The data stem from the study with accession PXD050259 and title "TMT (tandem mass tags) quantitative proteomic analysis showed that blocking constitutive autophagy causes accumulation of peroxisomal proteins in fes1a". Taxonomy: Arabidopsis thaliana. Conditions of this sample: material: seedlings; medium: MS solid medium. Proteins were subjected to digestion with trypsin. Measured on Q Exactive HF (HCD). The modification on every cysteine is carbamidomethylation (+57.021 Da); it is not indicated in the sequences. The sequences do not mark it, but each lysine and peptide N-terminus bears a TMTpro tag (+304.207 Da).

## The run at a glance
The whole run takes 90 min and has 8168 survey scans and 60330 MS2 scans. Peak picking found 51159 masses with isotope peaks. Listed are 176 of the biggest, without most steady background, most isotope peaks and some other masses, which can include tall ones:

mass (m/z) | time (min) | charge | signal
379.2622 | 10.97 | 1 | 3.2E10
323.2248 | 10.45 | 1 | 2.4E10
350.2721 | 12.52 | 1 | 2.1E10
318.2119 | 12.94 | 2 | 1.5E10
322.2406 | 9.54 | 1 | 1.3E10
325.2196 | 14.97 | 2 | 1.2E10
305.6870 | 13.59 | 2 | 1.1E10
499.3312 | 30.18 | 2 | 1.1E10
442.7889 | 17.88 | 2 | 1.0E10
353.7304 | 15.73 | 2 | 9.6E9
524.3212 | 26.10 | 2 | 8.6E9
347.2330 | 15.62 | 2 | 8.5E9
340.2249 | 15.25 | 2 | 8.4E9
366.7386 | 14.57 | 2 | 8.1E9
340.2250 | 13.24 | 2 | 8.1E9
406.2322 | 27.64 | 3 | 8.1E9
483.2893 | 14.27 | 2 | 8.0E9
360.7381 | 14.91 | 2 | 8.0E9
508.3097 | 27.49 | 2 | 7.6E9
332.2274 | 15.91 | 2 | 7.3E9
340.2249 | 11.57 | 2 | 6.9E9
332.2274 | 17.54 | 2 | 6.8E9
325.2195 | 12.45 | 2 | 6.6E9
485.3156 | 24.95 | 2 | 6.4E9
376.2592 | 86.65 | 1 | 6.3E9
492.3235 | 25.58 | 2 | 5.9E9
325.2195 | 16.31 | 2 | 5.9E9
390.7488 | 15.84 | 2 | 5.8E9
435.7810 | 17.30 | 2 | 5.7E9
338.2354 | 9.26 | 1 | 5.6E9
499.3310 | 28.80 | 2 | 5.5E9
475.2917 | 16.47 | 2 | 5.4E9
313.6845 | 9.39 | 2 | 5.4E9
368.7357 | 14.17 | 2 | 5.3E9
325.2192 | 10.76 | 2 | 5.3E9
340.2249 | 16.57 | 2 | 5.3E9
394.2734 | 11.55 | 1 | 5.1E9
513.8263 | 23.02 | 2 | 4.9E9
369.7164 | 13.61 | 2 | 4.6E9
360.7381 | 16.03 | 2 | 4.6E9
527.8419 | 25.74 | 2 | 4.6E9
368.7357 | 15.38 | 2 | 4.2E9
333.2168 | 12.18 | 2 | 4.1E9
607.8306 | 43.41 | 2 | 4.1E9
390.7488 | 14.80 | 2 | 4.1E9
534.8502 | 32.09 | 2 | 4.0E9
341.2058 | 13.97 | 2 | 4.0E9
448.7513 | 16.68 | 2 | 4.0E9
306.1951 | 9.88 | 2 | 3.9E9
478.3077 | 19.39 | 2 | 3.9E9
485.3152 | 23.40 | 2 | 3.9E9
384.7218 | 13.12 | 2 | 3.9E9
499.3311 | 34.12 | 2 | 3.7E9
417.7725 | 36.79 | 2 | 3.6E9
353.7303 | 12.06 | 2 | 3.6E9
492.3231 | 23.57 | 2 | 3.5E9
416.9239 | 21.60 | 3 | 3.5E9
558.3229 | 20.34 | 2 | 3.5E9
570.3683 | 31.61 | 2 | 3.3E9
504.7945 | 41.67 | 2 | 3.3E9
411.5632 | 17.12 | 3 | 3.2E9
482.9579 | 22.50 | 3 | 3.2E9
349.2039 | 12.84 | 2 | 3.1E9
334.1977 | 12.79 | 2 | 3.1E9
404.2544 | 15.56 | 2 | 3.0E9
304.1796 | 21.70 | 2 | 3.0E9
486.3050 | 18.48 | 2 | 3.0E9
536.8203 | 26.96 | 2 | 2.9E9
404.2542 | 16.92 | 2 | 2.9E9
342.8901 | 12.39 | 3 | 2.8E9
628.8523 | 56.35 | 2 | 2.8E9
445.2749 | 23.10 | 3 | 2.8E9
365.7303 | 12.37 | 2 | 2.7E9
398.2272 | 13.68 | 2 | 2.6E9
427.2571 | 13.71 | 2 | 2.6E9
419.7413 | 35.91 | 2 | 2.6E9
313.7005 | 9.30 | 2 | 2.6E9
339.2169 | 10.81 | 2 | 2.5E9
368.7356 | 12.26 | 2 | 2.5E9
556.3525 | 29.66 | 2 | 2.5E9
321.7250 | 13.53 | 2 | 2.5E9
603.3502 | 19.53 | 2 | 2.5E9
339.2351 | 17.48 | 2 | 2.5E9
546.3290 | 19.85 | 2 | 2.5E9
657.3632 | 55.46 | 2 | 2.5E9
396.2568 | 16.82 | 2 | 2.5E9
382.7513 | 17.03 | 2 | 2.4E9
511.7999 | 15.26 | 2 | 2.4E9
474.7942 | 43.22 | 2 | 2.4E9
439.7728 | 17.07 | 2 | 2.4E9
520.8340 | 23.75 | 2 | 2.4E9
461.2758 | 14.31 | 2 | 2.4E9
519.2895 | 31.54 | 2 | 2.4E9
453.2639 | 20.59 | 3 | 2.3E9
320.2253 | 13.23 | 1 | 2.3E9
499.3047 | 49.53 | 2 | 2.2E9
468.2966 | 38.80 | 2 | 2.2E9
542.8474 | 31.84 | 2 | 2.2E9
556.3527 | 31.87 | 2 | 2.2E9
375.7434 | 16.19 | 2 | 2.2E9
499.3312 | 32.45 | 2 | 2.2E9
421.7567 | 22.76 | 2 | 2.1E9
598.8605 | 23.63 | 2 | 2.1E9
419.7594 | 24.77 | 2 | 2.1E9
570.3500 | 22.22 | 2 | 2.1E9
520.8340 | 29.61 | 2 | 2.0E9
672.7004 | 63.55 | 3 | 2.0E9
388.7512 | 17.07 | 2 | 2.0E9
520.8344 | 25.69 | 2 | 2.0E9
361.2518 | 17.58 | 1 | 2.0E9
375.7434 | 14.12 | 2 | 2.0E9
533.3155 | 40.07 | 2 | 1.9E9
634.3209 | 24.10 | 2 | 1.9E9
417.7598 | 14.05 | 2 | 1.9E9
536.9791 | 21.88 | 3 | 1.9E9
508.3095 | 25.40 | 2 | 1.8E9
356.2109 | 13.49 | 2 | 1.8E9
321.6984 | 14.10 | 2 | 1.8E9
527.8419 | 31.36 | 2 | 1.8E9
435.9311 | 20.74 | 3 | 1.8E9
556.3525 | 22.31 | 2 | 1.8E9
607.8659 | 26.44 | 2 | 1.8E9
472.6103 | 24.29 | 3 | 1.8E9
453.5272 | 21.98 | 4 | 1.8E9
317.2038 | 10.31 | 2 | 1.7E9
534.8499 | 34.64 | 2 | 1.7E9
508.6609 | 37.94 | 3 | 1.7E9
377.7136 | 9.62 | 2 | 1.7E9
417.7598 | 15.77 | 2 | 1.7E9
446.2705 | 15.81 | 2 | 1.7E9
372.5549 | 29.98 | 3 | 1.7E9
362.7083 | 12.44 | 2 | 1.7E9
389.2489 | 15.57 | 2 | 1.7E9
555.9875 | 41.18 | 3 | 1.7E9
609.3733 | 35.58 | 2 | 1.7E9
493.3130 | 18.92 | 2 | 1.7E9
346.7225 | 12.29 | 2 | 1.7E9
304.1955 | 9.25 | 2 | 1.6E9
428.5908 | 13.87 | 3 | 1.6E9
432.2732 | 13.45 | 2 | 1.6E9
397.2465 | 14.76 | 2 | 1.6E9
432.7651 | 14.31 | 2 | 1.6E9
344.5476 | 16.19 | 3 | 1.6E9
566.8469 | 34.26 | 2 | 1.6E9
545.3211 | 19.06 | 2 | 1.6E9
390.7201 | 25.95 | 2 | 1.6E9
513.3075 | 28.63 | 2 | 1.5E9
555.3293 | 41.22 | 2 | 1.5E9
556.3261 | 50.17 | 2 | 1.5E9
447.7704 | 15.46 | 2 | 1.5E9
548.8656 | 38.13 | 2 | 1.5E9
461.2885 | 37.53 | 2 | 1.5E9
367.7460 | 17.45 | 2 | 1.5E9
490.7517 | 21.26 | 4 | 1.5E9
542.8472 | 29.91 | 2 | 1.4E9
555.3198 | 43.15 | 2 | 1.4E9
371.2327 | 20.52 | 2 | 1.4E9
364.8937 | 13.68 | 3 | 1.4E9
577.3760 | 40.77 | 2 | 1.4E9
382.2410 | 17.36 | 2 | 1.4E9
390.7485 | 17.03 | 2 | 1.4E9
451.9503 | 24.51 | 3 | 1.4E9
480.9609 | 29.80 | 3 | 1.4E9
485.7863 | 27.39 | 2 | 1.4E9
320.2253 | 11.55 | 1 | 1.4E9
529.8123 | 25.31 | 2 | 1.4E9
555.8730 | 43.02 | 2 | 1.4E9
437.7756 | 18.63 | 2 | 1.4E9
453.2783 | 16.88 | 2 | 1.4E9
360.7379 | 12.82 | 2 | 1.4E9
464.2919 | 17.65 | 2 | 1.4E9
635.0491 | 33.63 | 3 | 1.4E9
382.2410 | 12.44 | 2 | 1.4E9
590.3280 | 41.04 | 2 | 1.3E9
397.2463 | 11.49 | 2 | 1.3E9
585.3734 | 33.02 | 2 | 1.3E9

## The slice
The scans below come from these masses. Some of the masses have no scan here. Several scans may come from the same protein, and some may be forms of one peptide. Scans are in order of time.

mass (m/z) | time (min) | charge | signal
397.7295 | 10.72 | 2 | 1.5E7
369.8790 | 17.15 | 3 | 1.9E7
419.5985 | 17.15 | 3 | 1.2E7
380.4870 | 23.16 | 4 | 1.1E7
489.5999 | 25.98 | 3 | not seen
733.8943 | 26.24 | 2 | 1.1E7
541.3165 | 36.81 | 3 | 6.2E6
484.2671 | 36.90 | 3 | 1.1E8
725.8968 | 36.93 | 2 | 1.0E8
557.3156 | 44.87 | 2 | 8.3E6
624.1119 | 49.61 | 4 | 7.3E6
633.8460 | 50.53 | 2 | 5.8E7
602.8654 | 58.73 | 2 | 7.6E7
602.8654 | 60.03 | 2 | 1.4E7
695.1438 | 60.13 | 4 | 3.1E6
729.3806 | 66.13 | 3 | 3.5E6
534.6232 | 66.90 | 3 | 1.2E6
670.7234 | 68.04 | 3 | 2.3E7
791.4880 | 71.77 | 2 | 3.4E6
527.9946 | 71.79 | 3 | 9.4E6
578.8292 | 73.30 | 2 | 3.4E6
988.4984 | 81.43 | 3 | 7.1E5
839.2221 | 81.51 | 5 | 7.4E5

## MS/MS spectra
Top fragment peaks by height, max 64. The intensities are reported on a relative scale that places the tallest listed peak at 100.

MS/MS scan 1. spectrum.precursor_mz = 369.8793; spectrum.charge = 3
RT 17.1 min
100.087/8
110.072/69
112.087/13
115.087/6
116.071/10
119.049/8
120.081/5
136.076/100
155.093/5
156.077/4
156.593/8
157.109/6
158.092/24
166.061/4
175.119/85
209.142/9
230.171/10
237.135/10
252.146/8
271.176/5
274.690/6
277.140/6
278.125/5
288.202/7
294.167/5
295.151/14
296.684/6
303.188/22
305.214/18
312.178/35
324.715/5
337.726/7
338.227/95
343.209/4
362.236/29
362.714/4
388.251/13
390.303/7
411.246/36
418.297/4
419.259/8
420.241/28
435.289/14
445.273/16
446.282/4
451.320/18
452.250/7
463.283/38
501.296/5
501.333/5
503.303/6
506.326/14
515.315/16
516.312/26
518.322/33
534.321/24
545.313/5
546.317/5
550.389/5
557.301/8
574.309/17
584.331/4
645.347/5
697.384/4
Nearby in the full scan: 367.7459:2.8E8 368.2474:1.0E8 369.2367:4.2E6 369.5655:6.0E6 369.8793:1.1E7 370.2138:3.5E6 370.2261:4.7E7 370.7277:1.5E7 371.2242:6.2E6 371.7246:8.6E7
Peptide: GTAYVHR (99%)
What each peak is:
m/z 175.119: y1
m/z 312.178: y2
m/z 156.593: y2^2
m/z 411.246: y3
m/z 574.309: y4
m/z 645.347: y5
m/z 362.236: b1
m/z 463.283: b2
m/z 534.321: b3
m/z 697.384: b4
m/z 157.109: y1-H2O
m/z 158.092: y1-NH3
m/z 294.167: y2-H2O
m/z 295.151: y2-NH3
m/z 445.273: b2-H2O
m/z 516.312: b3-H2O
m/z 435.289: a2
m/z 506.326: a3
m/z 209.142: int VH-CO
m/z 237.135: int VH
m/z 110.072: Imm-H
m/z 112.087: Imm-R-NH3
m/z 136.076: Imm-Y
m/z 305.214: whole tag

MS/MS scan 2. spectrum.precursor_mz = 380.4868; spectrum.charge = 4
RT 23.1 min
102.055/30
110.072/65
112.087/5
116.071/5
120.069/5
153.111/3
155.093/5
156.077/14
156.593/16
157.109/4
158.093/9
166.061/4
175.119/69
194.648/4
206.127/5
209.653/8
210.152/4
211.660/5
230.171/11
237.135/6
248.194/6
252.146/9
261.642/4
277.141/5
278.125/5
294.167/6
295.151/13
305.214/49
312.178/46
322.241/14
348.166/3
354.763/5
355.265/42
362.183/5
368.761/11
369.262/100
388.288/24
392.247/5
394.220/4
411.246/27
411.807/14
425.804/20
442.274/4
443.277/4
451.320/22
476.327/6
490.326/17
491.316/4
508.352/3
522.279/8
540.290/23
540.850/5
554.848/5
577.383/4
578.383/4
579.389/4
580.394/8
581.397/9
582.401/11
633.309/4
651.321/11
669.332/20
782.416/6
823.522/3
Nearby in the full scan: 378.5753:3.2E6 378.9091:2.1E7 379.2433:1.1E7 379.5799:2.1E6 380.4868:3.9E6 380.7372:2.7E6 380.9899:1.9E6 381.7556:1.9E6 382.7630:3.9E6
Peptide: KIEEVHR (99%)
What each peak is:
m/z 175.119: y1
m/z 312.178: y2
m/z 156.593: y2^2
m/z 411.246: y3
m/z 206.127: y3^2
m/z 540.290: y4
m/z 669.332: y5
m/z 782.416: y6
m/z 369.262: b1^2
m/z 425.804: b2^2
m/z 490.326: b3^2
m/z 554.848: b4^2
m/z 157.109: y1-H2O
m/z 158.093: y1-NH3
m/z 294.167: y2-H2O
m/z 295.151: y2-NH3
m/z 394.220: y3-NH3
m/z 522.279: y4-H2O
m/z 261.642: y4-H2O^2
m/z 651.321: y5-H2O
m/z 237.135: int VH
m/z 102.055: Imm-E
m/z 110.072: Imm-H
m/z 112.087: Imm-R-NH3
m/z 305.214: whole tag

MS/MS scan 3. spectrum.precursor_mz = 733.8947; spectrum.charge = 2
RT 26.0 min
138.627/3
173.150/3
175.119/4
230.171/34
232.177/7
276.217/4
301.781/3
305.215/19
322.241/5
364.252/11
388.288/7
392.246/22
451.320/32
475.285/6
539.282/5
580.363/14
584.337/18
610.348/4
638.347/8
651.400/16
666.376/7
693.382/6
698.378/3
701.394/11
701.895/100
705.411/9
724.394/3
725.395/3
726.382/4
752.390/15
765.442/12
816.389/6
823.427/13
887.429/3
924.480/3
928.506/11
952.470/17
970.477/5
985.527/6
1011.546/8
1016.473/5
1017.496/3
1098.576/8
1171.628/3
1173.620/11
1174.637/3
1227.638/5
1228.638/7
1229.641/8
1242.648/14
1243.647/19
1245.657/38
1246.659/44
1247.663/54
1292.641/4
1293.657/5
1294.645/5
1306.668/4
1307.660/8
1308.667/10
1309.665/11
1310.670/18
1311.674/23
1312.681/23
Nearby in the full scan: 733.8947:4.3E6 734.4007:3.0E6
Peptide: SM[Oxidation]YNAEK (99%)
What each peak is:
m/z 451.320: y1
m/z 580.363: y2
m/z 651.400: y3
m/z 765.442: y4
m/z 928.506: y5
m/z 392.246: b1
m/z 539.282: b2
m/z 816.389: b4
m/z 887.429: b5
m/z 1016.473: b6
m/z 1011.546: y6-CH4SO
m/z 475.285: b2-CH4SO
m/z 638.347: b3-CH4SO
m/z 752.390: b4-CH4SO
m/z 823.427: b5-CH4SO
m/z 952.470: b6-CH4SO
m/z 364.252: a1
m/z 701.895: precursor-CH4SO^2
m/z 305.215: whole tag

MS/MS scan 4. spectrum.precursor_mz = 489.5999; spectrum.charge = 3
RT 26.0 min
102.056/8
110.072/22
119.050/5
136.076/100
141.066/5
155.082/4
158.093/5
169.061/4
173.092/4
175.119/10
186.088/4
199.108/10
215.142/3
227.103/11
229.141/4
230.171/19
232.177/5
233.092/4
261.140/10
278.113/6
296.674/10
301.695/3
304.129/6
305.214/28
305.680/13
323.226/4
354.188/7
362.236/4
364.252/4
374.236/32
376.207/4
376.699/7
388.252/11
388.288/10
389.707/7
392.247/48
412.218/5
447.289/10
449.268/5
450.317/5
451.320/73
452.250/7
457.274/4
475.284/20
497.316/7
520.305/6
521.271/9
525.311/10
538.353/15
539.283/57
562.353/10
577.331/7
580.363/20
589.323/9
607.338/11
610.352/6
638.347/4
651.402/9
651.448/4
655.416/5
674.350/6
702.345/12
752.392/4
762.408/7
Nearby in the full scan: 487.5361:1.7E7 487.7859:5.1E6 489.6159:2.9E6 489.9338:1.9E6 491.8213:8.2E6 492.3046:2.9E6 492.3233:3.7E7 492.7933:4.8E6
Same neutral mass as scan 3, in a different charge state and at about the same time. Shared peaks include that scan's b1, b2, y1, y2 and y3.
Peptide: SM[Oxidation]YNAEK (99%)
What each peak is:
m/z 451.320: y1
m/z 580.363: y2
m/z 651.402: y3
m/z 392.247: b1
m/z 539.283: b2
m/z 702.345: b3
m/z 562.353: y2-H2O
m/z 475.284: b2-CH4SO
m/z 521.271: b2-H2O
m/z 638.347: b3-CH4SO
m/z 752.392: b4-CH4SO
m/z 364.252: a1
m/z 674.350: a3
m/z 158.093: int NA-CO
m/z 186.088: int NA
m/z 278.113: int YN
m/z 102.056: Imm-E
m/z 136.076: Imm-Y
m/z 305.214: whole tag

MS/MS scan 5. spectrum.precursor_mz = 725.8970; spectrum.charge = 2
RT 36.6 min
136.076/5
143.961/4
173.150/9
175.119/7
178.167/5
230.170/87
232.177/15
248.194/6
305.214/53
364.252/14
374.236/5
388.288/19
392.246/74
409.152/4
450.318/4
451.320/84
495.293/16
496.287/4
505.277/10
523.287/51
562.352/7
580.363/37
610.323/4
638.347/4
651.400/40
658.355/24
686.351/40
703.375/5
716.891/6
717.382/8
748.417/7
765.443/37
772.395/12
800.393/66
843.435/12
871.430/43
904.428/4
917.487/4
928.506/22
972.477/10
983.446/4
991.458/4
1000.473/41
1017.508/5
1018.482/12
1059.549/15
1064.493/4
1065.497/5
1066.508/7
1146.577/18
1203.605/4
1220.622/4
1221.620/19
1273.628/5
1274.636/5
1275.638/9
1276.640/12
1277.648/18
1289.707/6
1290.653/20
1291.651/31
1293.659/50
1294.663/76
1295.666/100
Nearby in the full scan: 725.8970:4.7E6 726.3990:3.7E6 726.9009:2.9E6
Relative to scan 3, this peptide measures about 16.00 Da lighter. Recurring here: that scan's b1, y1, y2, y3, y4 and y5. Moved by the same mass: scan 3's b2 to 523.287, b4 to 800.393, b5 to 871.430, b6 to 1000.473.
Peptide: SMYNAEK (99%)
What each peak is:
m/z 451.320: y1
m/z 580.363: y2
m/z 651.400: y3
m/z 765.443: y4
m/z 928.506: y5
m/z 1059.549: y6
m/z 392.246: b1
m/z 523.287: b2
m/z 686.351: b3
m/z 800.393: b4
m/z 871.430: b5
m/z 1000.473: b6
m/z 562.352: y2-H2O
m/z 748.417: y4-NH3
m/z 505.277: b2-H2O
m/z 983.446: b6-NH3
m/z 364.252: a1
m/z 495.293: a2
m/z 658.355: a3
m/z 772.395: a4
m/z 843.435: a5
m/z 972.477: a6
m/z 716.891: precursor-H2O^2
m/z 717.382: precursor-NH3^2
m/z 409.152: int MYN
m/z 136.076: Imm-Y
m/z 305.214: whole tag

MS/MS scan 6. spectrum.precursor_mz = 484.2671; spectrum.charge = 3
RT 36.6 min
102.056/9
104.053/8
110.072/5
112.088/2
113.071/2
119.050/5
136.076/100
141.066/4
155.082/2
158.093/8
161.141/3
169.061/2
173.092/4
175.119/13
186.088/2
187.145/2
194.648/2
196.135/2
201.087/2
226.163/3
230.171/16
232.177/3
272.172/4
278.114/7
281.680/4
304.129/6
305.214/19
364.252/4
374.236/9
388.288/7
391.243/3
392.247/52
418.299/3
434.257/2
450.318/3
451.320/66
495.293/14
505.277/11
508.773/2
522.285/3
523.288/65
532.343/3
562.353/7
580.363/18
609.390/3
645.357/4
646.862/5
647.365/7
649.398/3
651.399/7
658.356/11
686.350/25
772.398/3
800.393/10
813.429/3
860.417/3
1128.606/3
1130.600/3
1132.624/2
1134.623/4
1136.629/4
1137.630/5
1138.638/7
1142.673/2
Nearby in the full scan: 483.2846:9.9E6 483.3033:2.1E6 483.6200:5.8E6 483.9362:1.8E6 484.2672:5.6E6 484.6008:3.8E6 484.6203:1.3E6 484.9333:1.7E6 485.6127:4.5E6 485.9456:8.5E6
Same neutral mass as scan 5, in a different charge state and at about the same time. The peaks in common include scan 5's b1, b2, b3, b4, y1, y2 and y3.
Peptide: SMYNAEK (99%)
What each peak is:
m/z 451.320: y1
m/z 226.163: y1^2
m/z 580.363: y2
m/z 651.399: y3
m/z 392.247: b1
m/z 523.288: b2
m/z 686.350: b3
m/z 800.393: b4
m/z 562.353: y2-H2O
m/z 281.680: y2-H2O^2
m/z 505.277: b2-H2O
m/z 364.252: a1
m/z 495.293: a2
m/z 658.356: a3
m/z 772.398: a4
m/z 158.093: int NA-CO
m/z 173.092: int AE-CO
m/z 186.088: int NA
m/z 201.087: int AE
m/z 278.114: int YN
m/z 102.056: Imm-E
m/z 104.053: Imm-M
m/z 136.076: Imm-Y
m/z 305.214: whole tag

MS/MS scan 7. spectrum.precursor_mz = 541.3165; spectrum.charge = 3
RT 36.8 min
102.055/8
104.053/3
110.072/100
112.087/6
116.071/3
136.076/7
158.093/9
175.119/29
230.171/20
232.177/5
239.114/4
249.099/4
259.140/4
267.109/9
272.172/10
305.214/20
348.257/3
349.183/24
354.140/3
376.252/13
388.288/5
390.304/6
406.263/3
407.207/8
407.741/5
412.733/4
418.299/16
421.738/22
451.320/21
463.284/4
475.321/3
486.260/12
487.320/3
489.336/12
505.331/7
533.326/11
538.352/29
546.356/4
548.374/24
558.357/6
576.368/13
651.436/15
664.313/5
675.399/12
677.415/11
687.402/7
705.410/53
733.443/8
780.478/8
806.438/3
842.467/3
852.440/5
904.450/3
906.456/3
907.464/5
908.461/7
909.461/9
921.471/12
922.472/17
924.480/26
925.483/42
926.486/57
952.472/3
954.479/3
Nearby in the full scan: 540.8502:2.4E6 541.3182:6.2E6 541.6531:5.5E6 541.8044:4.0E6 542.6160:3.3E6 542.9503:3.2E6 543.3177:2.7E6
Peptide: AISEHEISK (99%)
What each peak is:
m/z 451.320: y1
m/z 538.352: y2
m/z 651.436: y3
m/z 780.478: y4
m/z 376.252: b1
m/z 489.336: b2
m/z 576.368: b3
m/z 705.410: b4
m/z 842.467: b5
m/z 421.738: b5^2
m/z 486.260: b6^2
m/z 558.357: b3-H2O
m/z 687.402: b4-H2O
m/z 412.733: b5-H2O^2
m/z 348.257: a1
m/z 548.374: a3
m/z 677.415: a4
m/z 239.114: int EH-CO
m/z 249.099: int EH-H2O
m/z 267.109: int EH
m/z 354.140: int SEH
m/z 102.055: Imm-E
m/z 110.072: Imm-H
m/z 305.214: whole tag

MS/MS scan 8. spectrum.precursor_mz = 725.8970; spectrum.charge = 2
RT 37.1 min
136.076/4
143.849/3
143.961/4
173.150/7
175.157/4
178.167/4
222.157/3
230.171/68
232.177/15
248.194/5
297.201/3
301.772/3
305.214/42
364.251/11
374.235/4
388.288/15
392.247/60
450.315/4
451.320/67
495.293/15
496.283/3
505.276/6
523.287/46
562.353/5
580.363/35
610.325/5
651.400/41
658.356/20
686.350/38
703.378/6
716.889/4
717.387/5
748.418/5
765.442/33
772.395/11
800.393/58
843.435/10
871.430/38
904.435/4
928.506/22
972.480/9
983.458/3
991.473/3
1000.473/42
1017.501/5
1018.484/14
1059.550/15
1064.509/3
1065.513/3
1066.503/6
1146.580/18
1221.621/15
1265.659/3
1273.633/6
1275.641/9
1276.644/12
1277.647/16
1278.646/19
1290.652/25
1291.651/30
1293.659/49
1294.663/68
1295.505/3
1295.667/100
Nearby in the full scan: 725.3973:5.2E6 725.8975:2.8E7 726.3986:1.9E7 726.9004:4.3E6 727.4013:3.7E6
The same precursor as scan 5. Shared peaks include that scan's b5, b6, y1, y2, y3, y4, y5 and y6.
Peptide: SMYNAEK (99%)
What each peak is:
m/z 451.320: y1
m/z 580.363: y2
m/z 651.400: y3
m/z 765.442: y4
m/z 928.506: y5
m/z 1059.550: y6
m/z 392.247: b1
m/z 523.287: b2
m/z 686.350: b3
m/z 800.393: b4
m/z 871.430: b5
m/z 1000.473: b6
m/z 562.353: y2-H2O
m/z 748.418: y4-NH3
m/z 505.276: b2-H2O
m/z 364.251: a1
m/z 495.293: a2
m/z 658.356: a3
m/z 772.395: a4
m/z 843.435: a5
m/z 972.480: a6
m/z 716.889: precursor-H2O^2
m/z 717.387: precursor-NH3^2
m/z 136.076: Imm-Y
m/z 305.214: whole tag

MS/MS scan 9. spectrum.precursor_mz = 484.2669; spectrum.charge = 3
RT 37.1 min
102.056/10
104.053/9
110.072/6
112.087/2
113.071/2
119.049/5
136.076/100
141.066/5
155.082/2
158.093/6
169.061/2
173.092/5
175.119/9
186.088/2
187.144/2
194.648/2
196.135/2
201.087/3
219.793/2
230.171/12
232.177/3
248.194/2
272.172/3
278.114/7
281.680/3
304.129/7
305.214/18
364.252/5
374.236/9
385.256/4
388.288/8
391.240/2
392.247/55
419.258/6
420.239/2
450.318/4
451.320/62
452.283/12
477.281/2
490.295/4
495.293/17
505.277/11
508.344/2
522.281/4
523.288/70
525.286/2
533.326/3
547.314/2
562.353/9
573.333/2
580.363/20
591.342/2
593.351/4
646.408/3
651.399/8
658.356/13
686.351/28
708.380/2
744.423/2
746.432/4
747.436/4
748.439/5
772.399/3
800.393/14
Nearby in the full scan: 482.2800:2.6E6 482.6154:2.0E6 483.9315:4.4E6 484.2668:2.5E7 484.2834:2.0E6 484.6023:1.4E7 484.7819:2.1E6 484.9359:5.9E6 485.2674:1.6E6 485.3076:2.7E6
The same neutral mass as scan 5, in a different charge state. Shared peaks include that scan's b1, b2, b3, b4, y1, y2 and y3.
Peptide: SMYNAEK (99%)
What each peak is:
m/z 451.320: y1
m/z 580.363: y2
m/z 651.399: y3
m/z 392.247: b1
m/z 523.288: b2
m/z 686.351: b3
m/z 800.393: b4
m/z 562.353: y2-H2O
m/z 281.680: y2-H2O^2
m/z 747.436: y4-H2O
m/z 505.277: b2-H2O
m/z 364.252: a1
m/z 495.293: a2
m/z 658.356: a3
m/z 772.399: a4
m/z 158.093: int NA-CO
m/z 173.092: int AE-CO
m/z 186.088: int NA
m/z 201.087: int AE
m/z 278.114: int YN
m/z 102.056: Imm-E
m/z 104.053: Imm-M
m/z 136.076: Imm-Y
m/z 305.214: whole tag

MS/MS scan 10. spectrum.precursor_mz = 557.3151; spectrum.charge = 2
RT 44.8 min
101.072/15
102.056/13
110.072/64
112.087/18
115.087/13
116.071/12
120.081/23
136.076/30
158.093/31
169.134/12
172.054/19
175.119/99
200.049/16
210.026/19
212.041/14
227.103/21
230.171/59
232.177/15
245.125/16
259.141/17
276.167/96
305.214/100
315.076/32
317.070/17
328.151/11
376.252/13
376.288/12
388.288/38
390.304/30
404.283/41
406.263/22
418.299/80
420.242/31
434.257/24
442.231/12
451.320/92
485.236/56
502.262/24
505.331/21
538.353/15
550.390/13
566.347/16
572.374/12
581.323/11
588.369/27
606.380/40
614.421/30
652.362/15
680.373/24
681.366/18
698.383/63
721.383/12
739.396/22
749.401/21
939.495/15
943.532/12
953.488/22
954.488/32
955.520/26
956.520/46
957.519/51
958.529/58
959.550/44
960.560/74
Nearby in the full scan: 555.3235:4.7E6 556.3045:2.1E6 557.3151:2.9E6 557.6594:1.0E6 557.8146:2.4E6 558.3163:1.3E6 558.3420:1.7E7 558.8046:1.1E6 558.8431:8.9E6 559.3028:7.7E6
Peptide: EFASLSR (98%)
What each peak is:
m/z 175.119: y1
m/z 680.373: y6
m/z 434.257: b1
m/z 581.323: b2
m/z 652.362: b3
m/z 739.396: b4
m/z 158.093: y1-NH3
m/z 245.125: y2-NH3
m/z 721.383: b4-H2O
m/z 406.263: a1
m/z 102.056: Imm-E
m/z 112.087: Imm-R-NH3
m/z 120.081: Imm-F
m/z 305.214: whole tag

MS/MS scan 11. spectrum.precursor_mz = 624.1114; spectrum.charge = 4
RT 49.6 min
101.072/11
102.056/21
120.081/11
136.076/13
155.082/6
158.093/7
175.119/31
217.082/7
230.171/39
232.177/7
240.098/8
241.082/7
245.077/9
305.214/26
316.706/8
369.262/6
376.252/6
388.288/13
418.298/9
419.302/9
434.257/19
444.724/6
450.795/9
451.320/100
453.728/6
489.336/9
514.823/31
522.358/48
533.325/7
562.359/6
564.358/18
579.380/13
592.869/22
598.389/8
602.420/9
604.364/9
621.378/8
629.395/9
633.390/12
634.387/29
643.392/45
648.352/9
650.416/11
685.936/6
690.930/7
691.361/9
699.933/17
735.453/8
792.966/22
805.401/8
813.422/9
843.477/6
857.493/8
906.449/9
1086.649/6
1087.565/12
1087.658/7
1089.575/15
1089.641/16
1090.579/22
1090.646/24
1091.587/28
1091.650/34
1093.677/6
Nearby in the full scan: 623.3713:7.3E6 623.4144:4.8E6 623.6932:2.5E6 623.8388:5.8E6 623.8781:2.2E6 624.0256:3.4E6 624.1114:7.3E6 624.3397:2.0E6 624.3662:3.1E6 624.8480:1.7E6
Peptide: KYQVGTIADEEQAK isolated at M+1 (99%)
What each peak is:
m/z 451.320: y1
m/z 522.358: y2
m/z 650.416: y3
m/z 369.262: b1^2
m/z 450.795: b2^2
m/z 514.823: b3^2
m/z 564.358: b4^2
m/z 592.869: b5^2
m/z 643.392: b6^2
m/z 699.933: b7^2
m/z 735.453: b8^2
m/z 792.966: b9^2
m/z 857.493: b10^2
m/z 633.390: y3-NH3
m/z 634.387: b6-H2O^2
m/z 690.930: b7-H2O^2
m/z 217.082: int DE-CO
m/z 245.077: int DE
m/z 101.072: Imm-Q
m/z 102.056: Imm-E
m/z 136.076: Imm-Y
m/z 305.214: whole tag

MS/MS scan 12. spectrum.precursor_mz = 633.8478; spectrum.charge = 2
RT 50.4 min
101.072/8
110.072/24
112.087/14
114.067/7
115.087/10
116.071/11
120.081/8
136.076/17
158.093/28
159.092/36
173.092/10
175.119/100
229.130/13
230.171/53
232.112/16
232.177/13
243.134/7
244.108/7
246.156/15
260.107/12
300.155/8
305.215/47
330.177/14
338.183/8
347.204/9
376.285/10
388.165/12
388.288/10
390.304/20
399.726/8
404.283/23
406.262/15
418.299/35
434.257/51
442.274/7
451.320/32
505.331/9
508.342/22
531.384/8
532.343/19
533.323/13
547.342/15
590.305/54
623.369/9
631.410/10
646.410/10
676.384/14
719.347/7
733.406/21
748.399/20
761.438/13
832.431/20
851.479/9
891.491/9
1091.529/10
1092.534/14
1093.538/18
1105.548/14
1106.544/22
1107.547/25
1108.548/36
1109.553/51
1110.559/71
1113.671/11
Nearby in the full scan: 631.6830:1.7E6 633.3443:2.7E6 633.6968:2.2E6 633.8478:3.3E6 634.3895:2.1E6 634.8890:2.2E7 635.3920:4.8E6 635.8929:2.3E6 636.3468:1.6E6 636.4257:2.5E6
Peptide: EIEGWTAR isolated at M+1 (99%)
What each peak is:
m/z 175.119: y1
m/z 246.156: y2
m/z 347.204: y3
m/z 590.305: y5
m/z 719.347: y6
m/z 832.431: y7
m/z 434.257: b1
m/z 547.342: b2
m/z 676.384: b3
m/z 733.406: b4
m/z 158.093: y1-NH3
m/z 229.130: y2-NH3
m/z 330.177: y3-NH3
m/z 406.262: a1
m/z 300.155: int IEG
m/z 112.087: Imm-R-NH3
m/z 159.092: Imm-W
m/z 305.215: whole tag

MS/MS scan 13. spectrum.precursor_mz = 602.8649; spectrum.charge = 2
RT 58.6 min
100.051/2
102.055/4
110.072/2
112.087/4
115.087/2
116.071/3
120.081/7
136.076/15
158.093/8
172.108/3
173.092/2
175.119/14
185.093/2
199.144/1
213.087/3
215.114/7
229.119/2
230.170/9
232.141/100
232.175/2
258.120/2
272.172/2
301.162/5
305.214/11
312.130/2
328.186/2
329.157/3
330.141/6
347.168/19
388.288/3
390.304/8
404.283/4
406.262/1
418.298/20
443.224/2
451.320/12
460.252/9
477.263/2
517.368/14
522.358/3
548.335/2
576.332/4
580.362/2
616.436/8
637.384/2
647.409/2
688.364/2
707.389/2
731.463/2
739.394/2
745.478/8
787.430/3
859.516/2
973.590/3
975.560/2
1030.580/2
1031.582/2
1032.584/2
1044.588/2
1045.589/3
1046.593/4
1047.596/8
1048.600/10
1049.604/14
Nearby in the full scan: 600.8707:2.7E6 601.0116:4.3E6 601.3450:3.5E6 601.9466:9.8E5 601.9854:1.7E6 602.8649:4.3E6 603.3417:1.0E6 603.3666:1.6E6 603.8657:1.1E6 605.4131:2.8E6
Peptide: IVVELN[Deamidated]GR (99%)
What each peak is:
m/z 175.119: y1
m/z 232.141: y2
m/z 347.168: y3
m/z 460.252: y4
m/z 688.364: y6
m/z 787.430: y7
m/z 418.298: b1
m/z 517.368: b2
m/z 616.436: b3
m/z 745.478: b4
m/z 973.590: b6
m/z 158.093: y1-NH3
m/z 215.114: y2-NH3
m/z 329.157: y3-H2O
m/z 330.141: y3-NH3
m/z 443.224: y4-NH3
m/z 390.304: a1
m/z 199.144: int VV
m/z 229.119: int VE
m/z 328.186: int VVE
m/z 102.055: Imm-E
m/z 112.087: Imm-R-NH3
m/z 305.214: whole tag

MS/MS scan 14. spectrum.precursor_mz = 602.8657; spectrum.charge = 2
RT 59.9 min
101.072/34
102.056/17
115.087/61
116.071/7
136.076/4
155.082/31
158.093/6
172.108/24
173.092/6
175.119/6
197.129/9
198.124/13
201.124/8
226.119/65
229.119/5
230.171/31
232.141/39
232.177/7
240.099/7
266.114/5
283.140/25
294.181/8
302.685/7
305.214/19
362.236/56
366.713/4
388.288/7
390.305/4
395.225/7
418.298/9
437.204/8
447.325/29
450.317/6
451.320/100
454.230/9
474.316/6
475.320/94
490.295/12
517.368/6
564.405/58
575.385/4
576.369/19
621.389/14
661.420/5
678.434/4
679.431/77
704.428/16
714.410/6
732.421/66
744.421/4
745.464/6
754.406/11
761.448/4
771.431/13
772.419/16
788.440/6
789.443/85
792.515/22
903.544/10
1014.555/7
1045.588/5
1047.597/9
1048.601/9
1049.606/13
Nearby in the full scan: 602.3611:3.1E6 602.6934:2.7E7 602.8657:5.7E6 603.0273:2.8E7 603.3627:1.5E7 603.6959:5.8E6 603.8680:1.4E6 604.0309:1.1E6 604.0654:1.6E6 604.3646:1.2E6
Same precursor as scan 13. Recurring here: that scan's b1, b2, y1 and y2.
Peptide: IVVELN[Deamidated]GR (65%)
What each peak is:
m/z 175.119: y1
m/z 232.141: y2
m/z 418.298: b1
m/z 517.368: b2
m/z 158.093: y1-NH3
m/z 390.305: a1
m/z 102.056: Imm-E
m/z 305.214: whole tag

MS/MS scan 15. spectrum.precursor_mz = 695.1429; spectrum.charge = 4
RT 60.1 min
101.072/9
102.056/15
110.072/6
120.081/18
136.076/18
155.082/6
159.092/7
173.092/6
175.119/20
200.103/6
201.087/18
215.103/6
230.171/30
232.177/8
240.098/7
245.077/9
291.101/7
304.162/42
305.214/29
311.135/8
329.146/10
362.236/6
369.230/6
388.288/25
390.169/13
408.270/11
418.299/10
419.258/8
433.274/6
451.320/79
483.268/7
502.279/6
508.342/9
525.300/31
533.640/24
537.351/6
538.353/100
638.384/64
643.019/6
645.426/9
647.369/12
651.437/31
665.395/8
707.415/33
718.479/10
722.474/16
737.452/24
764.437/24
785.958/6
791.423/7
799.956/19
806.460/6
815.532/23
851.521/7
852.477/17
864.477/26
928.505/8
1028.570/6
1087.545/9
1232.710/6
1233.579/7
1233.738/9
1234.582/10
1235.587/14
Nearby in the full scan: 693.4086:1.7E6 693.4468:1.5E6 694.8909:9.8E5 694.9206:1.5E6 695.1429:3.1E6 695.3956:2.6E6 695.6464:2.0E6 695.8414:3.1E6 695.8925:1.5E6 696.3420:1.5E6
Peptide: GYLVDEKNAEQAEALSK (99%)
What each peak is:
m/z 451.320: y1
m/z 538.353: y2
m/z 651.437: y3
m/z 722.474: y4
m/z 851.521: y5
m/z 362.236: b1
m/z 525.300: b2
m/z 638.384: b3
m/z 737.452: b4
m/z 852.477: b5
m/z 707.415: b7^2
m/z 764.437: b8^2
m/z 799.956: b9^2
m/z 864.477: b10^2
m/z 928.505: b11^2
m/z 173.092: int AE-CO
m/z 200.103: int QA
m/z 201.087: int AE
m/z 215.103: int VD
m/z 245.077: int DE
m/z 311.135: int AEQ-H2O
m/z 329.146: int AEQ
m/z 791.423: int DEKN
m/z 101.072: Imm-Q
m/z 102.056: Imm-E
m/z 136.076: Imm-Y
m/z 305.214: whole tag

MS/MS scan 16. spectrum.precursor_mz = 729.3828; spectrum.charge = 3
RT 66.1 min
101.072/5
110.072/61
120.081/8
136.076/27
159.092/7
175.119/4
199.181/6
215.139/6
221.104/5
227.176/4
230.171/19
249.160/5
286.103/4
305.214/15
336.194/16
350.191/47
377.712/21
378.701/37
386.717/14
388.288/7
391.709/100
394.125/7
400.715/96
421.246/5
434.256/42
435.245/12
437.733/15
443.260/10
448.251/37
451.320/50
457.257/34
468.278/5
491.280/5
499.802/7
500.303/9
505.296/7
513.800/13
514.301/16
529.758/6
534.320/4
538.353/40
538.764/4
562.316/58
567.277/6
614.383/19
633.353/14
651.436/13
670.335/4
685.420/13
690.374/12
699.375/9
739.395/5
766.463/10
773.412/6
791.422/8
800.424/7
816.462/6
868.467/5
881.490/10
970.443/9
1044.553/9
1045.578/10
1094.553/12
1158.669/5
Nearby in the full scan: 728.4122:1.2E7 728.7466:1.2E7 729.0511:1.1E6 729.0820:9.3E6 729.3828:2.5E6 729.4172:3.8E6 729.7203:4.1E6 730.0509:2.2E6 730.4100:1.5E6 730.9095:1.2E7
Peptide: ADAAGTTSDLYMAYK (98%)
What each peak is:
m/z 451.320: y1
m/z 614.383: y2
m/z 685.420: y3
m/z 816.462: y4
m/z 491.280: b2
m/z 562.316: b3
m/z 633.353: b4
m/z 690.374: b5
m/z 791.422: b6
m/z 773.412: b6-H2O
m/z 534.320: a3
m/z 136.076: Imm-Y
m/z 305.214: whole tag
Further peaks fit a co-eluting peptide: EQHTLIIYDDLSK (3+, m/z 728.42): y2 538.353, y3 651.436, b3 699.375, y4 766.463, b4 800.424, y5 881.490, y6 1044.553

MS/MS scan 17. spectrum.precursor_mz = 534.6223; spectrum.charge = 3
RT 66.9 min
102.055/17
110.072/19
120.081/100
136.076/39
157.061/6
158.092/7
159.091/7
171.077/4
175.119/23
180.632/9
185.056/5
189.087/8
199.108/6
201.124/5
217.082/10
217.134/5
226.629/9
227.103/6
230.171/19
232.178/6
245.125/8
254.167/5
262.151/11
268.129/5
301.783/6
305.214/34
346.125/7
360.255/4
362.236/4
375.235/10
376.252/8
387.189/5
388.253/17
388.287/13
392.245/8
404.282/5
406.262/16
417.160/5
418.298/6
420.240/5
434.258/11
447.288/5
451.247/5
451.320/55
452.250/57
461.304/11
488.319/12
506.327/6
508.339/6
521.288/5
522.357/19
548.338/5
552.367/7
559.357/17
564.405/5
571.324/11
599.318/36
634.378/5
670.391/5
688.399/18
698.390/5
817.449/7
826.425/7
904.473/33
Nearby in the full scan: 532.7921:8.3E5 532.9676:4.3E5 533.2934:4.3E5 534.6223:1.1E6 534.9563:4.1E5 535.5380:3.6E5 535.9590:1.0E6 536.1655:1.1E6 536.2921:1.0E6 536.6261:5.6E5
Peptide: M[Oxidation]FVSEEALLSR (99%)
What each peak is:
m/z 175.119: y1
m/z 262.151: y2
m/z 375.235: y3
m/z 488.319: y4
m/z 559.357: y5
m/z 688.399: y6
m/z 817.449: y7
m/z 904.473: y8
m/z 452.250: b1
m/z 599.318: b2
m/z 698.390: b3
m/z 158.092: y1-NH3
m/z 245.125: y2-NH3
m/z 571.324: a2
m/z 670.391: a3
m/z 189.087: int SE-CO
m/z 201.124: int LS
m/z 217.082: int SE
m/z 346.125: int SEE
m/z 417.160: int SEEA
m/z 102.055: Imm-E
m/z 120.081: Imm-F
m/z 305.214: whole tag

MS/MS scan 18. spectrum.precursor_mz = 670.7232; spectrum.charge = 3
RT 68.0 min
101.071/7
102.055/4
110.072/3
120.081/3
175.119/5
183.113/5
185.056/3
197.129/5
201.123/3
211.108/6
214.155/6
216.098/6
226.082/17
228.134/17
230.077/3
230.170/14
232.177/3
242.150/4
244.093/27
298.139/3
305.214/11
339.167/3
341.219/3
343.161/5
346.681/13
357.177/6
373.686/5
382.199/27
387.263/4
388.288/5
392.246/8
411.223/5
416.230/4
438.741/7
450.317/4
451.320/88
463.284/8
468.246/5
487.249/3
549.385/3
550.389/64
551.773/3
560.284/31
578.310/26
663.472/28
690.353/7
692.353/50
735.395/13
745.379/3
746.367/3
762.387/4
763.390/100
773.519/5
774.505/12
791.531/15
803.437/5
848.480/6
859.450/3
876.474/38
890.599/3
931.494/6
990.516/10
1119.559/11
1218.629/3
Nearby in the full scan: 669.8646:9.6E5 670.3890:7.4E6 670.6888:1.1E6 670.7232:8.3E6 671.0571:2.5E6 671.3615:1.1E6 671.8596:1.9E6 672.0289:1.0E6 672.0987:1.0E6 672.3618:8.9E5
Peptide: SADNALNEVQLVK isolated at M+1 (99%)
What each peak is:
m/z 451.320: y1
m/z 550.389: y2
m/z 663.472: y3
m/z 791.531: y4
m/z 890.599: y5
m/z 392.246: b1
m/z 463.284: b2
m/z 578.310: b3
m/z 692.353: b4
m/z 763.390: b5
m/z 876.474: b6
m/z 990.516: b7
m/z 1119.559: b8
m/z 1218.629: b9
m/z 773.519: y4-H2O
m/z 774.505: y4-NH3
m/z 745.379: b5-H2O
m/z 746.367: b5-NH3
m/z 859.450: b6-NH3
m/z 735.395: a5
m/z 848.480: a6
m/z 214.155: int QL-CO
m/z 216.098: int NE-CO
m/z 226.082: int NE-H2O
m/z 228.134: int LN
m/z 230.077: int DN
m/z 242.150: int QL
m/z 244.093: int NE
m/z 339.167: int LNE-H2O
m/z 341.219: int VQL
m/z 343.161: int NEV
m/z 357.177: int LNE
m/z 101.071: Imm-Q
m/z 102.055: Imm-E
m/z 305.214: whole tag

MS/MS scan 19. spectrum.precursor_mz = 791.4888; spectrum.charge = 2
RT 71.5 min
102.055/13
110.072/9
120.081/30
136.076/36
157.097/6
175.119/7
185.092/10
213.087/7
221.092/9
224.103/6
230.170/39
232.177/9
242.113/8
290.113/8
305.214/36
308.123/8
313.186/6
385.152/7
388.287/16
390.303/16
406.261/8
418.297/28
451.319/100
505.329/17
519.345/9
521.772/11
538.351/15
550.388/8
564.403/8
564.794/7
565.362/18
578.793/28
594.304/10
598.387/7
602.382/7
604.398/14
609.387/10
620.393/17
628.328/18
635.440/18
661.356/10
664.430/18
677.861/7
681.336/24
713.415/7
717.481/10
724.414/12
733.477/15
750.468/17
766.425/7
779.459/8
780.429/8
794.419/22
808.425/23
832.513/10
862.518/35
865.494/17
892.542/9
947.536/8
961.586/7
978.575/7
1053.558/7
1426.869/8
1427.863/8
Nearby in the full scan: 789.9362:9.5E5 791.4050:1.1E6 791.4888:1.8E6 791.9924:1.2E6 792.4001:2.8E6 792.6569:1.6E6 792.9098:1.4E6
Peptide: ISVLN[Deamidated]DALK (99%)
What each peak is:
m/z 451.319: y1
m/z 564.403: y2
m/z 635.440: y3
m/z 750.468: y4
m/z 865.494: y5
m/z 978.575: y6
m/z 418.297: b1
m/z 505.329: b2
m/z 604.398: b3
m/z 717.481: b4
m/z 832.513: b5
m/z 947.536: b6
m/z 390.303: a1
m/z 305.214: whole tag

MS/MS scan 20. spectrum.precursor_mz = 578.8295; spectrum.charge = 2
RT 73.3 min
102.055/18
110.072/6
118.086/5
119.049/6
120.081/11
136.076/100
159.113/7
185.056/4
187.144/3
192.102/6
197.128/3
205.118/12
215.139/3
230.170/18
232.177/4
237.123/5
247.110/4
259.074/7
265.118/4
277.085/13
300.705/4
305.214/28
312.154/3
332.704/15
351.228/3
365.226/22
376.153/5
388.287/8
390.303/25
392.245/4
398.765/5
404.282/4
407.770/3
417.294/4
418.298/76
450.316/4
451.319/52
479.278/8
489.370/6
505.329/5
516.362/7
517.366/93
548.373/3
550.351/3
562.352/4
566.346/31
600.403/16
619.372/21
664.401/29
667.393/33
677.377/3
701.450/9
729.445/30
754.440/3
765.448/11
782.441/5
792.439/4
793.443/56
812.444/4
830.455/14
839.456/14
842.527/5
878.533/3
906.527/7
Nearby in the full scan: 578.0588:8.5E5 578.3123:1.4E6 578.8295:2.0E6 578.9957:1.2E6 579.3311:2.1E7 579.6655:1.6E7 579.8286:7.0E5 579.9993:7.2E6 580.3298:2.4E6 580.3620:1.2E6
Peptide: ISNYGISV (85%)
What each peak is:
m/z 118.086: y1
m/z 205.118: y2
m/z 418.298: b1
m/z 505.329: b2
m/z 619.372: b3
m/z 782.441: b4
m/z 839.456: b5
m/z 390.303: a1
m/z 754.440: a4
m/z 136.076: Imm-Y
m/z 305.214: whole tag
Further peaks fit a co-eluting peptide: IVM[Oxidation]ELYTDK (3+, m/z 579.33): y1 451.319, b2 517.366, y2 566.346, b3 664.401, y3 667.393, b4 793.443, y4 830.455, b5 906.527

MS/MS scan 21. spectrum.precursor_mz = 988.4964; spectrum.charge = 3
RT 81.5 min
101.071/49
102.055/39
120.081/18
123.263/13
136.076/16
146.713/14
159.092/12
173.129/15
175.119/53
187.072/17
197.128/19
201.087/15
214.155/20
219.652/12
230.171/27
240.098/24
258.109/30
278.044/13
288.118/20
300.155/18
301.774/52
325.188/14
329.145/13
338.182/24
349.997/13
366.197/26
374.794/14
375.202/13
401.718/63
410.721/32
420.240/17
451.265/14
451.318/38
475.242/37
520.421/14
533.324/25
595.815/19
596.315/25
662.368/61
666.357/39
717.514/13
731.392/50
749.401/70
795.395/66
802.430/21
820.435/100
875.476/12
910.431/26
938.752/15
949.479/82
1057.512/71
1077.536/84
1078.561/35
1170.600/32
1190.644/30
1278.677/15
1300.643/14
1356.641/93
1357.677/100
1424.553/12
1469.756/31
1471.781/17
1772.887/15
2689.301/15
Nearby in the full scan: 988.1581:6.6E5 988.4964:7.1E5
Peptide: DLESAEQLSSQIGELFDESQIYR isolated at M+2 (98%)
What each peak is:
m/z 175.119: y1
m/z 338.182: y2
m/z 451.265: y3
m/z 666.357: y5
m/z 795.395: y6
m/z 910.431: y7
m/z 1356.641: y11
m/z 420.240: b1
m/z 533.324: b2
m/z 662.368: b3
m/z 749.401: b4
m/z 820.435: b5
m/z 949.479: b6
m/z 1077.536: b7
m/z 731.392: b4-H2O
m/z 802.430: b5-H2O
m/z 187.072: int GE
m/z 201.087: int AE
m/z 240.098: int EQ-H2O
m/z 258.109: int EQ
m/z 288.118: int ESA
m/z 300.155: int IGE
m/z 329.145: int AEQ
m/z 101.071: Imm-Q
m/z 102.055: Imm-E
m/z 120.081: Imm-F
m/z 136.076: Imm-Y

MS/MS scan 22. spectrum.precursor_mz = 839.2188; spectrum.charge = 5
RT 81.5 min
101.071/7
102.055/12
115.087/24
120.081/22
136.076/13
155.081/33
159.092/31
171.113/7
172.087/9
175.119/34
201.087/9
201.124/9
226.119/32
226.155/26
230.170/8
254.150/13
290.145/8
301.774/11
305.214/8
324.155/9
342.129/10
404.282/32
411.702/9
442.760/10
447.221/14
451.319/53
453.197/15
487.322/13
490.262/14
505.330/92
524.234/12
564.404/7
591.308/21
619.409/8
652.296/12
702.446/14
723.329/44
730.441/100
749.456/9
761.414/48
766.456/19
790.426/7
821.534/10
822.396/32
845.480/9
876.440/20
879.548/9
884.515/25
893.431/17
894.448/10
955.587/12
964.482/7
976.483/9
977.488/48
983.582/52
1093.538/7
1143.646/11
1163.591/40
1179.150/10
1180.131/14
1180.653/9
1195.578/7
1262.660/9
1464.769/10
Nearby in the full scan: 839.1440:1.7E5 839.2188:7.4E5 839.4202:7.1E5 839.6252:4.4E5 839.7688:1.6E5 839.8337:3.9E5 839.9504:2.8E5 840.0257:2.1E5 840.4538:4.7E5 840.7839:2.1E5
Peptide: unknown

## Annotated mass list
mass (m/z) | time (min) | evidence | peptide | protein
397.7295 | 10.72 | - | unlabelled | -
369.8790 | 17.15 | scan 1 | GTAYVHR | EIF4G
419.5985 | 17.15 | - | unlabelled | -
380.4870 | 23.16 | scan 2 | KIEEVHR | EIF4G
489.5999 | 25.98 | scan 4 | SM[Oxidation]YNAEK | RPS15AA (or a close relative)
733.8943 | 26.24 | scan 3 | SM[Oxidation]YNAEK | RPS15AA (or a close relative)
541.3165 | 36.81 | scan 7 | AISEHEISK | G6PD6
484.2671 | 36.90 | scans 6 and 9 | SMYNAEK | RPS15AA (or a close relative)
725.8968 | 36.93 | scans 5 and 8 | SMYNAEK | RPS15AA (or a close relative)
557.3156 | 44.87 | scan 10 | EFASLSR | EIF4G
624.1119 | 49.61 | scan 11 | KYQVGTIADEEQAK isolated at M+1 | EIF4G
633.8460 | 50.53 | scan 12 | EIEGWTAR isolated at M+1 | RPS15AA (or a close relative)
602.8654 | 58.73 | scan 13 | IVVELN[Deamidated]GR | RPS15AA (or a close relative)
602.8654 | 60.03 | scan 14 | IVVELN[Deamidated]GR (uncertain) | RPS15AA (or a close relative), if the peptide is right
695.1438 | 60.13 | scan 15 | GYLVDEKNAEQAEALSK | G6PD6
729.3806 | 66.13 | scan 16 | ADAAGTTSDLYMAYK | EIF4G
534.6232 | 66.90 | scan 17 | M[Oxidation]FVSEEALLSR | Alanine-tRNA ligase (Q94AZ5)
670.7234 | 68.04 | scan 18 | SADNALNEVQLVK isolated at M+1 | EIF4G
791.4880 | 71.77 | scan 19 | ISVLN[Deamidated]DALK | RPS15AA
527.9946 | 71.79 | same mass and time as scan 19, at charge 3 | ISVLN[Deamidated]DALK | RPS15AA
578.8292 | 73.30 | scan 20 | ISNYGISV | Alanine-tRNA ligase (Q94AZ5)
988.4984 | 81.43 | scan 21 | DLESAEQLSSQIGELFDESQIYR isolated at M+2 | G6PD6
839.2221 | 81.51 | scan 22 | unlabelled | -

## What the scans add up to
- Scans 1, 2, 10, 11, 16 and 18: 6 peptides of Eukaryotic translation initiation factor 4G (EIF4G, Q76E23). These scans cover residues 823-837, 1082-1095, 1331-1337, 1492-1505 and 1605-1617 of its 1727 residues.
- Scans 3, 4, 5, 6, 8, 9, 12, 13 and 19: 4 peptides of Small ribosomal subunit protein uS8z/uS8w (RPS15AA, P42798). These scans cover residues 4-19, 61-68 and 85-92 of its 130 residues. 3 of the peptides could also come from a close relative. Scan 14 may belong here too.
- Scans 7, 15 and 21: 3 peptides of Glucose-6-phosphate 1-dehydrogenase 6, cytoplasmic (G6PD6, Q9FJI5). These scans cover residues 87-103, 127-135 and 187-209 of its 515 residues.
- Scans 17 and 20: 2 peptides of Alanine-tRNA ligase (At2g45060, Q94AZ5). These scans cover residues 151-161 and 265-272 of its 272 residues.